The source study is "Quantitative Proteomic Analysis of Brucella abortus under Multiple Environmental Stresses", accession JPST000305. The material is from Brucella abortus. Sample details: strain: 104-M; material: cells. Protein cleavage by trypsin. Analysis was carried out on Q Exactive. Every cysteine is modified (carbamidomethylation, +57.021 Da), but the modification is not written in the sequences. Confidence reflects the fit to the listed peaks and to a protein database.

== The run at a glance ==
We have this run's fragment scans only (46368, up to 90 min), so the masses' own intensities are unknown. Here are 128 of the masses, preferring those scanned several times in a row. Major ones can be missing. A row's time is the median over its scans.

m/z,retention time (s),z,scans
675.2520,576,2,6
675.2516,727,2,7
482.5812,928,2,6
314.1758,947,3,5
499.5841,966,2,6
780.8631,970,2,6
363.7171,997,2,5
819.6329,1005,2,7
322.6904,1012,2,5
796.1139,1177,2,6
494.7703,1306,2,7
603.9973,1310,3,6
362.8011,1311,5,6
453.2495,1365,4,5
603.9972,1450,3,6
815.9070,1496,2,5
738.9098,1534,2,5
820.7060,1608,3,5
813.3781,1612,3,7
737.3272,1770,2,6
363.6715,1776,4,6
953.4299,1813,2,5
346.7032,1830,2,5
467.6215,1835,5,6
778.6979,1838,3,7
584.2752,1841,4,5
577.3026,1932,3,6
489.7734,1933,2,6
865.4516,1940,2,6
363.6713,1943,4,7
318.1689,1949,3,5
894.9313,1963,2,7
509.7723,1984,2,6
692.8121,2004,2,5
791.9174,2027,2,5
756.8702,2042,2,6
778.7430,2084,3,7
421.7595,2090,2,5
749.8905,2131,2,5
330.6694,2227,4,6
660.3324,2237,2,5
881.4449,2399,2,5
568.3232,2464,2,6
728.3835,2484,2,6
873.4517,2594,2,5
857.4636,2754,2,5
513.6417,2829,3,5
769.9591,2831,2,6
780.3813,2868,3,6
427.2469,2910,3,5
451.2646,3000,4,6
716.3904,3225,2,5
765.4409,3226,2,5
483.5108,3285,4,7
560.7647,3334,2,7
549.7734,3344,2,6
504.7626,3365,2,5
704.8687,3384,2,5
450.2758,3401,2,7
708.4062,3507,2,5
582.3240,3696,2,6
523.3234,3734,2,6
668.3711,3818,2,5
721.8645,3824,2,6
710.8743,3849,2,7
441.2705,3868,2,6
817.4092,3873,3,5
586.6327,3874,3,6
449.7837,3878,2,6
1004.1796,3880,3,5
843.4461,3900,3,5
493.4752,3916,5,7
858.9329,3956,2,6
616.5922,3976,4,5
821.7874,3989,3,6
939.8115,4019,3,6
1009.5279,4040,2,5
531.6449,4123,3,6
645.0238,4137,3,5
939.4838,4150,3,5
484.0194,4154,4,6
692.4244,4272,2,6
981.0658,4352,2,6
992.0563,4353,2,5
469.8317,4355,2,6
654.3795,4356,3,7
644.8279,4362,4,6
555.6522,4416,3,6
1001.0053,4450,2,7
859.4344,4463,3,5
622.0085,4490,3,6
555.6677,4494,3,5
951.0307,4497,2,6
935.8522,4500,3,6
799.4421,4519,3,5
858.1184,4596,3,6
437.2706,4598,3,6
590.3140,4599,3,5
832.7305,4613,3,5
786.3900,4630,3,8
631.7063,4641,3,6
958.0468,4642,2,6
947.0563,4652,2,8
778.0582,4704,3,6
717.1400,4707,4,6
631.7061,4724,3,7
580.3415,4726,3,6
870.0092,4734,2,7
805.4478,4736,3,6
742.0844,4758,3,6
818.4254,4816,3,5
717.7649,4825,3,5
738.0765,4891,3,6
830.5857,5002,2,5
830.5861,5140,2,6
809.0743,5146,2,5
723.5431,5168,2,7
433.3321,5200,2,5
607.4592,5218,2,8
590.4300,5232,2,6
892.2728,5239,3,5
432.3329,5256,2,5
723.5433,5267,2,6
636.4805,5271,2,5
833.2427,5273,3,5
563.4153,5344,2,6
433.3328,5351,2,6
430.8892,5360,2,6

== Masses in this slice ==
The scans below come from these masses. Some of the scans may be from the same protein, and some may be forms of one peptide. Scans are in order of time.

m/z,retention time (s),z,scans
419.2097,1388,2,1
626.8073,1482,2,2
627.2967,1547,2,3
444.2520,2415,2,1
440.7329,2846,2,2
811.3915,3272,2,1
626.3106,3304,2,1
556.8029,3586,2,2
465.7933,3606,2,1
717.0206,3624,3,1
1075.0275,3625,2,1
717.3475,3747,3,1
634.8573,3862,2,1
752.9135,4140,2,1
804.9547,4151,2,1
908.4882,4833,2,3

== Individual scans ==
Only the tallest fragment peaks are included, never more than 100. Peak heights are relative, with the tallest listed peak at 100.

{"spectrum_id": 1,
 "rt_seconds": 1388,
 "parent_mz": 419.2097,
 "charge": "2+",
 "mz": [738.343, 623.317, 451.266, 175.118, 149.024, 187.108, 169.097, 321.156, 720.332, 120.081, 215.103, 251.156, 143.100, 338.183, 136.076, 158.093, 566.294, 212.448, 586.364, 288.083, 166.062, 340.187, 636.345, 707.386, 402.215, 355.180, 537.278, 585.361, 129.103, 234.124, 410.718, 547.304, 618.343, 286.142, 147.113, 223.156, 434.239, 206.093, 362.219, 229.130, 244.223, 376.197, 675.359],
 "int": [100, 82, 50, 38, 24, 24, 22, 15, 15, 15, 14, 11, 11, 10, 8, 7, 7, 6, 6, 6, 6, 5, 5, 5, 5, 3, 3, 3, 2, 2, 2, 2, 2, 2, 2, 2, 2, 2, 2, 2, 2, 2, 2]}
Explained peaks: y1 (175.118); y2 (338.183); y3 (451.266); y4 (566.294); y5 (623.317); y6 (738.343); b2 (215.103); y1-NH3 (158.093); y2-NH3 (321.156); y3-NH3 (434.239); y6-H2O (720.332); a2 (187.108); internal-GDI (286.142); internal-DGD (288.083); immonium Y (136.076)
Plausible peptides:
#1 VDGDIYR: 0.99
Source protein: Phosphoglucosamine mutase (glmM, Q57BJ0)

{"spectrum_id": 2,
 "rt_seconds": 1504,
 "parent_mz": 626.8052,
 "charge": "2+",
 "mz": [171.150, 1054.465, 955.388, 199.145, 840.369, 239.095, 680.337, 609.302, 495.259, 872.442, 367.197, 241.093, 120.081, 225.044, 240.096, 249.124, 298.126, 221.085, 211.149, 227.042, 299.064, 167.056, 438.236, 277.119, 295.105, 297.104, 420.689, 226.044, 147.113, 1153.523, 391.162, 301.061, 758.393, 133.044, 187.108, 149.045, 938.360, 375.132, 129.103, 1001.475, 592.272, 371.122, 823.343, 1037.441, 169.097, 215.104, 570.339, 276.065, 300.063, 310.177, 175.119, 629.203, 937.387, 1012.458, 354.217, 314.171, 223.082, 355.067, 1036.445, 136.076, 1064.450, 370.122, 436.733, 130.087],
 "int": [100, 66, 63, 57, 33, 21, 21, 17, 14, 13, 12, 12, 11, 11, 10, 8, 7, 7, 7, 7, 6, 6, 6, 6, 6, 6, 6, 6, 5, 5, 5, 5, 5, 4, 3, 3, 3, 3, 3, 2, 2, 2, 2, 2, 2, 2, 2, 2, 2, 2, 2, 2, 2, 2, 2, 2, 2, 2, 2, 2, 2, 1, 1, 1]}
Explained peaks: y1 (147.113); y2 (310.177); y3 (367.197); y4 (438.236); y5 (495.259); y6 (609.302); y7 (680.337); y8 (840.369); y8²⁺ (420.689); y9 (955.388); y10 (1054.465); y11 (1153.523); b2 (199.145); y1-H2O (129.103); y1-NH3 (130.087); y6-NH3 (592.272); y8-NH3 (823.343); y9-H2O (937.387); y10-H2O (1036.445); y10-NH3 (1037.441); a2 (171.150); internal-VD-CO (187.108); internal-VD (215.104); internal-DC (276.065); internal-VVD (314.171); internal-VDC (375.132); immonium C(cam) (133.044); immonium Y (136.076)
Plausible peptides:
#1 VVVDCANGAGYK: 0.99
Source protein: Phosphoglucosamine mutase (glmM, Q57BJ0)

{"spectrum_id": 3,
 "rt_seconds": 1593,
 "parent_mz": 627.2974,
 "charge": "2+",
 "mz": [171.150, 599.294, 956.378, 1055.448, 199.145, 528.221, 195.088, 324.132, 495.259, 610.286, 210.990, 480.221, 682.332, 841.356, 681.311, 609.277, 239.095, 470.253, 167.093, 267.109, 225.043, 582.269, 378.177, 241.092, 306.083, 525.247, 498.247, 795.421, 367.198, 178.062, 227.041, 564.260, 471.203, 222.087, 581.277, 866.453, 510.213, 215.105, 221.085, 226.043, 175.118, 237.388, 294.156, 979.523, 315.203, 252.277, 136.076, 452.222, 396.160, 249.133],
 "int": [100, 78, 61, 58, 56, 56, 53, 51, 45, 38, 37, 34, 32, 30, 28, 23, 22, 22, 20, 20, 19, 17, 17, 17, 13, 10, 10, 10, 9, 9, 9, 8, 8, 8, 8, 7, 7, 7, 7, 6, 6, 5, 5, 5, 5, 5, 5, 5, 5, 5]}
Against scan 2, the neutral mass is about 0.98 Da heavier. Shared peaks include that scan's b2, y3 and y5. Moved by the same mass: scan 2's y6 to 610.286, y7 to 681.311, y8 to 841.356, y9 to 956.378, y10 to 1055.448.
Explained peaks: y3 (367.198); y5 (495.259); y6 (610.286); y7 (681.311); y8 (841.356); y9 (956.378); y10 (1055.448); y10²⁺ (528.221); b2 (199.145); a2 (171.150); internal-VD (215.105); immonium Y (136.076)
Plausible peptides:
#1 VVVDCAN(+0.98)GAGYK: 0.99
Source protein: Phosphoglucosamine mutase (glmM, Q57BJ0)

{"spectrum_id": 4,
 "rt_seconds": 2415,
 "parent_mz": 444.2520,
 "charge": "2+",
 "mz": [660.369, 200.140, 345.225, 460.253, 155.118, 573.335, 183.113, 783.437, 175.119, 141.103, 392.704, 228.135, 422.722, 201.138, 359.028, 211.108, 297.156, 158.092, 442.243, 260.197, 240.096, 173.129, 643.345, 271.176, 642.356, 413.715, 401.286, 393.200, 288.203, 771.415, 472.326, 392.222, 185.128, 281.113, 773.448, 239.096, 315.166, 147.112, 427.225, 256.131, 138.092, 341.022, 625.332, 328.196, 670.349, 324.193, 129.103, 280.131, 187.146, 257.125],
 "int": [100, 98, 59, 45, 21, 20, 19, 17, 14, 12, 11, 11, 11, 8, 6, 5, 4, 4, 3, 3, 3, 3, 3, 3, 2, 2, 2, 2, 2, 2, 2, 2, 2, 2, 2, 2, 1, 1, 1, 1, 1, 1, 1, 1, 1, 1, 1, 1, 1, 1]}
Explained peaks: y1 (175.119); y2 (288.203); y3 (345.225); y4 (460.253); y5 (573.335); y6 (660.369); y7 (773.448); b2 (228.135); b3 (315.166); y1-NH3 (158.092); y2-NH3 (271.176); y3-NH3 (328.196); y4-H2O (442.243); y6-H2O (642.356); y6-NH3 (643.345); b2-NH3 (211.108); b3-H2O (297.156); a2 (200.140)
Plausible peptides:
#1 NISLN(+0.98)GLR: 0.99
Source protein: Phosphoglucosamine mutase (glmM, Q57BJ0)

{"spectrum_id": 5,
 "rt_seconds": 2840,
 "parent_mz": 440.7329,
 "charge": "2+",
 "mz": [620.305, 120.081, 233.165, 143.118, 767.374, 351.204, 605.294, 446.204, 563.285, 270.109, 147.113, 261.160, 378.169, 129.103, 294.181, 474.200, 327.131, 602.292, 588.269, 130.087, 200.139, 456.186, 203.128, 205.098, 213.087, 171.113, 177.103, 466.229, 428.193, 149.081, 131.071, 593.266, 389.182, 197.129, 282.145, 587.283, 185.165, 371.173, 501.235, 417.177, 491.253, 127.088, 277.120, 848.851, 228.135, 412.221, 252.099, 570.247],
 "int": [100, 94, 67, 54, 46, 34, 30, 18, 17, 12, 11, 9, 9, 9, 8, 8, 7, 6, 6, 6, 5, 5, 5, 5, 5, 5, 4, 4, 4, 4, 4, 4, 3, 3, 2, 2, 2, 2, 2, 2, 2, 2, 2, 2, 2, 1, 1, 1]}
Explained peaks: y1 (147.113); y2 (294.181); y3 (351.204); y4 (466.229); y5 (563.285); y5²⁺ (282.145); y6 (620.305); y7 (767.374); b2 (261.160); b6 (587.283); y1-H2O (129.103); y1-NH3 (130.087); y6-H2O (602.292); a2 (233.165); internal-FG-CO (177.103); internal-FG (205.098); internal-PD (213.087); internal-GPD (270.109); internal-GPDG (327.131); internal-FGPD (417.177); immonium F (120.081)
Plausible peptides:
#1 LFGPDGFK: 0.99
Source protein: Phosphoglucosamine mutase (glmM, Q57BJ0)

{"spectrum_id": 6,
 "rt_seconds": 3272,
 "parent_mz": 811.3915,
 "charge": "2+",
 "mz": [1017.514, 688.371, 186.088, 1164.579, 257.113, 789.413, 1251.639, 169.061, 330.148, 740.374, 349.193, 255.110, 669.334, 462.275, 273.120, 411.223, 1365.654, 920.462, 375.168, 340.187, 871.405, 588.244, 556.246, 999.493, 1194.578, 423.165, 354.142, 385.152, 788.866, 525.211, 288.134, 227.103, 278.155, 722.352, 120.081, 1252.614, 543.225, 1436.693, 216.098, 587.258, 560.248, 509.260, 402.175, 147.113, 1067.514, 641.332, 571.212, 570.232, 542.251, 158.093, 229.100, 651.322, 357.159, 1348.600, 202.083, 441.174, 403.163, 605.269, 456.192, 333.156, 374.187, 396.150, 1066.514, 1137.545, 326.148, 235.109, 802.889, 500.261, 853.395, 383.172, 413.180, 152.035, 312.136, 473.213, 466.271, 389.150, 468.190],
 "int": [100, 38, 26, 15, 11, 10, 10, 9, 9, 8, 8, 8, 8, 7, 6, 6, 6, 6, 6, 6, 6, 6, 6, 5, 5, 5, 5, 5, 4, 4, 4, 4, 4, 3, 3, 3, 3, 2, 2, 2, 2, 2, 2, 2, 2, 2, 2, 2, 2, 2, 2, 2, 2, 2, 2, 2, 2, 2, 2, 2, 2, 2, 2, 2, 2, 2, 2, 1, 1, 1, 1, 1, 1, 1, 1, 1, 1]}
Explained peaks: y1 (147.113); y2 (278.155); y3 (349.193); y4 (462.275); y6 (688.371); y7 (789.413); y8 (920.462); y9 (1017.514); y9²⁺ (509.260); y10 (1164.579); y12 (1365.654); y13 (1436.693); b2 (186.088); b6 (605.269); y9-H2O (999.493); y9-H2O²⁺ (500.261); b2-NH3 (169.061); b4-NH3 (354.142); b5-NH3 (441.174); b6-H2O (587.258); b6-NH3 (588.244); a2 (158.093); internal-NS (202.083); internal-PE (227.103); internal-PM (229.100); internal-SF (235.109); internal-ANS-H2O (255.110); internal-ANS (273.120); internal-PMT-H2O (312.136); internal-PMT (330.148); internal-PEI (340.187); internal-PEIA (411.223); internal-PMTPE (556.246); immonium F (120.081)
Plausible peptides:
#1 GQANSFPMTPEIAMK: 0.99
Source protein: Phosphoglucosamine mutase (glmM, Q57BJ0)

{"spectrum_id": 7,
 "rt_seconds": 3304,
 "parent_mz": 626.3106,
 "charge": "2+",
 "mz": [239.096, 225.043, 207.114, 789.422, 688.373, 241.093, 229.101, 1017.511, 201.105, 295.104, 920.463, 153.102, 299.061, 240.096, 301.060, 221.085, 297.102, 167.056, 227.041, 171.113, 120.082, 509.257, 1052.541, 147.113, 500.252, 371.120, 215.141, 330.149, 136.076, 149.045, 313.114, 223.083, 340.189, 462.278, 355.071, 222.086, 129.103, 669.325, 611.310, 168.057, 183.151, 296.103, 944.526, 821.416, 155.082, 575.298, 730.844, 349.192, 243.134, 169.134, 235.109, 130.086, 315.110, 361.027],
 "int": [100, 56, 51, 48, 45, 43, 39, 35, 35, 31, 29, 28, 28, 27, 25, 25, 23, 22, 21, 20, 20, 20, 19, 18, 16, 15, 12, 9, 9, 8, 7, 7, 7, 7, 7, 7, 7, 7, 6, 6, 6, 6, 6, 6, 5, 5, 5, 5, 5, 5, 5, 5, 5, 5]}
Relative to scan 6, the neutral mass is about 370.16 Da lighter. Recurring here: that scan's y1, y3, y4, y6, y7, y8, y9 and y9²⁺. Moved by the same mass: that scan's b6 to 235.109 (b2 here).
Explained peaks: y1 (147.113); y3 (349.192); y4 (462.278); y6 (688.373); y7 (789.422); y8 (920.463); y9 (1017.511); y9²⁺ (509.257); b2 (235.109); y1-H2O (129.103); y1-NH3 (130.086); y9-H2O²⁺ (500.252); a2 (207.114); internal-PMT (330.149); internal-PEI (340.189); immonium F (120.082)
Plausible peptides:
#1 SFPMTPEIAMK: 0.99
Source protein: Phosphoglucosamine mutase (glmM, Q57BJ0)

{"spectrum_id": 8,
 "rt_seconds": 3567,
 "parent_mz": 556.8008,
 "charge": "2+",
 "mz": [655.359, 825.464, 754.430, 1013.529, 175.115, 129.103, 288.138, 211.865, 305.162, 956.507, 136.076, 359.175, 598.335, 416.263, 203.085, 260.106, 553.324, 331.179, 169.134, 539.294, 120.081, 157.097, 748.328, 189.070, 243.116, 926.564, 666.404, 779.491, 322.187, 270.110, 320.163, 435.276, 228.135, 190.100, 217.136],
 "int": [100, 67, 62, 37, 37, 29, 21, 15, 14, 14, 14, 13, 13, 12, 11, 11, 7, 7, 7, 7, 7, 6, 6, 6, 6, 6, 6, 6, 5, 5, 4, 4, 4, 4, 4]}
Explained peaks: y2 (322.187); y3 (435.276); y4 (598.335); y5 (655.359); y6 (754.430); y7 (825.464); y8 (956.507); y9 (1013.529); b2 (157.097); b3 (288.138); b4 (359.175); y2-NH3 (305.162); a2 (129.103); a4 (331.179); internal-GM (189.070); internal-MA (203.085); internal-AVG (228.135); internal-GMA (260.106); internal-VGY (320.163); immonium F (120.081); immonium Y (136.076)
Plausible peptides:
#1 VGMAVGYIFR: 0.99
Source protein: Phosphoglucosamine mutase (glmM, Q57BJ0)

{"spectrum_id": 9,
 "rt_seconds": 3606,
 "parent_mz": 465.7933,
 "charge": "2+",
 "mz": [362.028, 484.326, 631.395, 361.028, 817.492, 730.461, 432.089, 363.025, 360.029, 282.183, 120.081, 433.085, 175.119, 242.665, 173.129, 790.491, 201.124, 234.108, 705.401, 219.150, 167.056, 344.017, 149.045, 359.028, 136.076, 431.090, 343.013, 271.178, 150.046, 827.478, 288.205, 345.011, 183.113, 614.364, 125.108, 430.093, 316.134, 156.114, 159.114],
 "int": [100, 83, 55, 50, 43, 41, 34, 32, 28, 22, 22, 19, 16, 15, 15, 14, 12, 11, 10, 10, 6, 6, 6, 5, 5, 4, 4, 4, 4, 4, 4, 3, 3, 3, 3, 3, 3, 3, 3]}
Explained peaks: y1 (175.119); y2 (288.205); y4 (484.326); y4²⁺ (242.665); y5 (631.395); y6 (730.461); y7 (817.492); b2 (201.124); y2-NH3 (271.178); y5-NH3 (614.364); b2-H2O (183.113); b3-H2O (282.183); a2 (173.129); immonium F (120.081)
Plausible peptides:
#1 LSVFPVLR: 0.99
Source protein: AsmA family protein (BruAb1_1595, Q57BR4)

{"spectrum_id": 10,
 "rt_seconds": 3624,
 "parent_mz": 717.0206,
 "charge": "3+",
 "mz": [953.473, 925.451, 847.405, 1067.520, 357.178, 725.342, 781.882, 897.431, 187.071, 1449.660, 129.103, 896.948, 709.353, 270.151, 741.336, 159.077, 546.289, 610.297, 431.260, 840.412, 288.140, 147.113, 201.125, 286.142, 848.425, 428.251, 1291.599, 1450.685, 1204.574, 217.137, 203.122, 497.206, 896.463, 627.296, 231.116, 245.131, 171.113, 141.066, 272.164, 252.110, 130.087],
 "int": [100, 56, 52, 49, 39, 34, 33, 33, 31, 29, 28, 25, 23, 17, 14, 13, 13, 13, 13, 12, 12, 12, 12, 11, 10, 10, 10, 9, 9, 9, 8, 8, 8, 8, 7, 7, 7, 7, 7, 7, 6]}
Explained peaks: y1 (147.113); y4 (431.260); y5 (546.289); y6 (709.353); y8 (953.473); y9 (1067.520); y10 (1204.574); y11 (1291.599); y13²⁺ (725.342); y14²⁺ (781.882); y15²⁺ (847.405); y16²⁺ (896.948); y17²⁺ (925.451); b2 (187.071); b4 (357.178); y1-H2O (129.103); y1-NH3 (130.087); a2 (159.077); a3 (272.164); internal-IG (171.113); internal-IS (201.125); internal-VM-CO (203.122); internal-MI-CO (217.137); internal-VM (231.116); internal-MI (245.131); internal-HN (252.110); internal-DIG (286.142); internal-GVM (288.140)
Plausible peptides:
#1 ADIGVMISASHNPFYDNGIK: 0.99
Source protein: Phosphoglucosamine mutase (glmM, Q57BJ0)

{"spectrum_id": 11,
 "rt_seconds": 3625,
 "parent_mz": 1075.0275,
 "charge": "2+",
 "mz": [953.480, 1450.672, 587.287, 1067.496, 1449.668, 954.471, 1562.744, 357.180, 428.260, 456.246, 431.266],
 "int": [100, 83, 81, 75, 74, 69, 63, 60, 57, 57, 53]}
The same neutral mass as scan 10, at another charge and at about the same time. Recurring here: that scan's b4, y4, y8 and y9.
Explained peaks: y4 (431.266); y8 (953.480); y9 (1067.496); y13 (1449.668); y14 (1562.744); b4 (357.180); b5 (456.246); b6 (587.287); y13 iso1 (1450.672)
Plausible peptides:
#1 ADIGVMISASHNPFYDNGIK: 0.90
Source protein: Phosphoglucosamine mutase (glmM, Q57BJ0)

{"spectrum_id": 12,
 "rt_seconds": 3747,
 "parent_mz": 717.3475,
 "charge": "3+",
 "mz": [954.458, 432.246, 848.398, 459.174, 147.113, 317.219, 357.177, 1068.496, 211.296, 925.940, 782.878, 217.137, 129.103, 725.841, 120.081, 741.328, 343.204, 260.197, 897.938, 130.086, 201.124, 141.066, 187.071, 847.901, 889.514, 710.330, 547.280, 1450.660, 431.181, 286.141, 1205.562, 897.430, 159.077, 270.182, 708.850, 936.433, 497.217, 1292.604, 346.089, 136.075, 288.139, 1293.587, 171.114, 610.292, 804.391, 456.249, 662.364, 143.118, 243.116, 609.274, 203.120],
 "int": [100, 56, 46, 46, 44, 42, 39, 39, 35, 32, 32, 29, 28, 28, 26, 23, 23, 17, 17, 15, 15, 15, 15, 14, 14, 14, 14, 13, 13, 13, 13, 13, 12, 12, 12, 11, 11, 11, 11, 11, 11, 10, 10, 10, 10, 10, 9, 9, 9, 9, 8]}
Compared with scan 11, the neutral mass is about 0.98 Da heavier. Recurring here: scan 11's b4 and b5. Shifted by that mass: scan 11's y4 to 432.246, y8 to 954.458, y9 to 1068.496, y13 to 1450.660.
Explained peaks: y1 (147.113); y2 (260.197); y3 (317.219); y4 (432.246); y5 (547.280); y6 (710.330); y8 (954.458); y9 (1068.496); y10 (1205.562); y11 (1292.604); y13 (1450.660); y13²⁺ (725.841); y15²⁺ (847.901); y16²⁺ (897.430); y17²⁺ (925.940); b2 (187.071); b4 (357.177); b5 (456.249); y1-H2O (129.103); y1-NH3 (130.086); a2 (159.077); internal-IG-CO (143.118); internal-IG (171.114); internal-IS (201.124); internal-IGV (270.182); internal-DIG (286.141); internal-GVM (288.139); immonium F (120.081); immonium Y (136.075); y16²⁺ iso1 (897.938)
Plausible peptides:
#1 ADIGVMISASHNPFYDN(+0.98)GIK: 0.99
Source protein: Phosphoglucosamine mutase (glmM, Q57BJ0)

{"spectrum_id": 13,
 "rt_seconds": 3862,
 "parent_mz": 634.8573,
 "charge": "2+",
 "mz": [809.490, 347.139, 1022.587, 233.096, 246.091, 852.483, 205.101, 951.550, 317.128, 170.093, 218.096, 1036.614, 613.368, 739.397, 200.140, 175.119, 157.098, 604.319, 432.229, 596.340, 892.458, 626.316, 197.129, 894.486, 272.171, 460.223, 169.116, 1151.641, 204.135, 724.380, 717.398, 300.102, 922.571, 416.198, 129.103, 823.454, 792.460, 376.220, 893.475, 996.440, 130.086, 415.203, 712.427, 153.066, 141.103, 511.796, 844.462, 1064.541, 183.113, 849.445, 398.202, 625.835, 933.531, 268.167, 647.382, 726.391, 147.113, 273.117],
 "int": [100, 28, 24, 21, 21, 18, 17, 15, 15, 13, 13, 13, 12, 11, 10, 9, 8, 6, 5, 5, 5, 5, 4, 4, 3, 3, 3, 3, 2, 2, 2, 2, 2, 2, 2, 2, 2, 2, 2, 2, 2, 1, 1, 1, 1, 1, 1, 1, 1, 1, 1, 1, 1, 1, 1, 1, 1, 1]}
Explained peaks: no ion series assigned
Plausible peptides: not identified

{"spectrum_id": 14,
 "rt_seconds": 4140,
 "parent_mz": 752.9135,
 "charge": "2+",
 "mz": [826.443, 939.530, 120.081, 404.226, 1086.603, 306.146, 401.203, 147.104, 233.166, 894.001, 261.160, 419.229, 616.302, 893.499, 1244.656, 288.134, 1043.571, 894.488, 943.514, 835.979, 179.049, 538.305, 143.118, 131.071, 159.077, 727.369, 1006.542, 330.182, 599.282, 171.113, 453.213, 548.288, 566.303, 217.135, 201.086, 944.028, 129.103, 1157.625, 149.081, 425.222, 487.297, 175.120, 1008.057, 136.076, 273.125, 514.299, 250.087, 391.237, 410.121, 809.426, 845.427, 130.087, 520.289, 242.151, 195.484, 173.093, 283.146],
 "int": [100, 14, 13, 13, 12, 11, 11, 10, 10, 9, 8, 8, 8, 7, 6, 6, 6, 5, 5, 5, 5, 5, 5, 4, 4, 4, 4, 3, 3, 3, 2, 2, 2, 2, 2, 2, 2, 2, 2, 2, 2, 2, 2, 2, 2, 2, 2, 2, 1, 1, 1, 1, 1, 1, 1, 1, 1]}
Explained peaks: y1 (175.120); y4 (404.226); y6 (616.302); y8 (826.443); y9 (939.530); y10 (1086.603); y11 (1157.625); y12 (1244.656); b2 (261.160); b4 (419.229); b5 (566.303); y6-NH3 (599.282); y8-NH3 (809.426); b3-H2O (330.182); b5-H2O (548.288); a2 (233.166); a4 (391.237); a5 (538.305); internal-SA (159.077); internal-FSA-H2O (288.134); internal-FSA (306.146); internal-FSAF (453.213); immonium F (120.081)
Plausible peptides:
#1 LFSAFIPLPDSAAR: 0.99
Source protein: AsmA family protein (BruAb1_1595, Q57BR4)

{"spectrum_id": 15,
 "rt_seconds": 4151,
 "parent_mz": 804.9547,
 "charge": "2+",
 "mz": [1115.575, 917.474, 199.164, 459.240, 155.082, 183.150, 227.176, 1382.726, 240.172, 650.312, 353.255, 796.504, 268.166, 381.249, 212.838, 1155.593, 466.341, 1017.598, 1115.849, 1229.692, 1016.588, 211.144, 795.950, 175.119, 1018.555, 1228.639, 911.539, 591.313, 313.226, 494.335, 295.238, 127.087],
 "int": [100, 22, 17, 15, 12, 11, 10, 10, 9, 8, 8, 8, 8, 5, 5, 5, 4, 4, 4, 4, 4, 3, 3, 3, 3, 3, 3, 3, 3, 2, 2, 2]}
Explained peaks: y1 (175.119); y5 (650.312); y8 (917.474); y8²⁺ (459.240); y10 (1115.575); y11 (1228.639); y13 (1382.726); b2 (227.176); b4 (381.249); b5 (494.335); a4 (353.255); a5 (466.341); precursor-H2O²⁺ (795.950); internal-GP-CO (127.087); internal-GP (155.082); internal-PI-CO (183.150); internal-PI (211.144); internal-LGP (268.166)
Plausible peptides:
#1 LLGPIPTPAVAMLCR: 0.90
Source protein: Phosphoglucosamine mutase (glmM, Q57BJ0)

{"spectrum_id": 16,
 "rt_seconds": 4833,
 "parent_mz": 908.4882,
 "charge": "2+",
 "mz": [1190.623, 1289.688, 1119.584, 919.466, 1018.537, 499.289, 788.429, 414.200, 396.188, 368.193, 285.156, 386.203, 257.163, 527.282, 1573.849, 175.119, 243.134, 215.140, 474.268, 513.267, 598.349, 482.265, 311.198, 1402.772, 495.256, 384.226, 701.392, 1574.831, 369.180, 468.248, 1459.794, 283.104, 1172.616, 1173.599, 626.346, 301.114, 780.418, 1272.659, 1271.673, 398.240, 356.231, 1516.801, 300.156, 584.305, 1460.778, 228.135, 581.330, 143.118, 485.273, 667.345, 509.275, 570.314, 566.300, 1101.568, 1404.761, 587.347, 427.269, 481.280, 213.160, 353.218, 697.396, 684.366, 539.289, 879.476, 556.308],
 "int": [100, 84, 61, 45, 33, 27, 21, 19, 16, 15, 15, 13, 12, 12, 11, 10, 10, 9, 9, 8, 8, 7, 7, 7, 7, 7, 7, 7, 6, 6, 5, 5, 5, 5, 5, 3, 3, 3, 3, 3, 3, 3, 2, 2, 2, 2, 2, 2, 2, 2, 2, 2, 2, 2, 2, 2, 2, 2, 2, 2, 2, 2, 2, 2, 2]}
Explained peaks: y1 (175.119); y4 (474.268); y5 (587.347); y6 (701.392); y7 (788.429); y8 (919.466); y9 (1018.537); y10 (1119.584); y11 (1190.623); y12 (1289.688); y13 (1402.772); y14 (1459.794); y15 (1516.801); y16 (1573.849); b2 (243.134); b3 (300.156); b5 (414.200); b6 (527.282); b7 (626.346); b8 (697.396); y6-NH3 (684.366); y10-H2O (1101.568); y11-H2O (1172.616); y11-NH3 (1173.599); y12-H2O (1271.673); y12-NH3 (1272.659); b5-H2O (396.188); b6-H2O (509.275); b9-H2O (780.418); a2 (215.140); a5 (386.203); a6 (499.289); internal-IV (213.160); internal-NL (228.135); internal-NLG (285.156); internal-EGGG (301.114); internal-NLGL (398.240)
Plausible peptides:
#1 LEGGGIVATVMSNLGLER: 0.99
Source protein: Phosphoglucosamine mutase (glmM, Q57BJ0)

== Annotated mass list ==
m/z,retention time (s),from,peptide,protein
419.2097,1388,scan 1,VDGDIYR,glmM
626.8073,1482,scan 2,VVVDCANGAGYK,glmM
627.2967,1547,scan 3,VVVDCAN(+0.98)GAGYK,glmM
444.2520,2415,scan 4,NISLN(+0.98)GLR,glmM
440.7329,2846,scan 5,LFGPDGFK,glmM
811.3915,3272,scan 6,GQANSFPMTPEIAMK,glmM
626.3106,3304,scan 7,SFPMTPEIAMK,glmM
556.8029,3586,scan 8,VGMAVGYIFR,glmM
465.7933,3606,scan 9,LSVFPVLR,AsmA family protein (Q57BR4)
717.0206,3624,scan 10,ADIGVMISASHNPFYDNGIK,glmM
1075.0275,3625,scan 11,ADIGVMISASHNPFYDNGIK,glmM
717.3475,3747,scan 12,ADIGVMISASHNPFYDN(+0.98)GIK,glmM
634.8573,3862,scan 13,unknown,-
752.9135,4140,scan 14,LFSAFIPLPDSAAR,AsmA family protein (Q57BR4)
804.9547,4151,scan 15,LLGPIPTPAVAMLCR,glmM
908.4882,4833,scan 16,LEGGGIVATVMSNLGLER,glmM

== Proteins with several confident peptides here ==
- Scans 1, 2, 3, 4, 5, 6, 7, 8, 10, 11, 12, 15 and 16: 10 peptides of Phosphoglucosamine mutase (glmM, Q57BJ0). These scans cover residues 13-37, 75-89, 93-120, 153-159, 171-190 and 278-295 of its 451 residues.
- Scans 9 and 14: 2 peptides of AsmA family protein (BruAb1_1595, Q57BR4). These scans cover residues 61-68 and 360-373 of its 645 residues.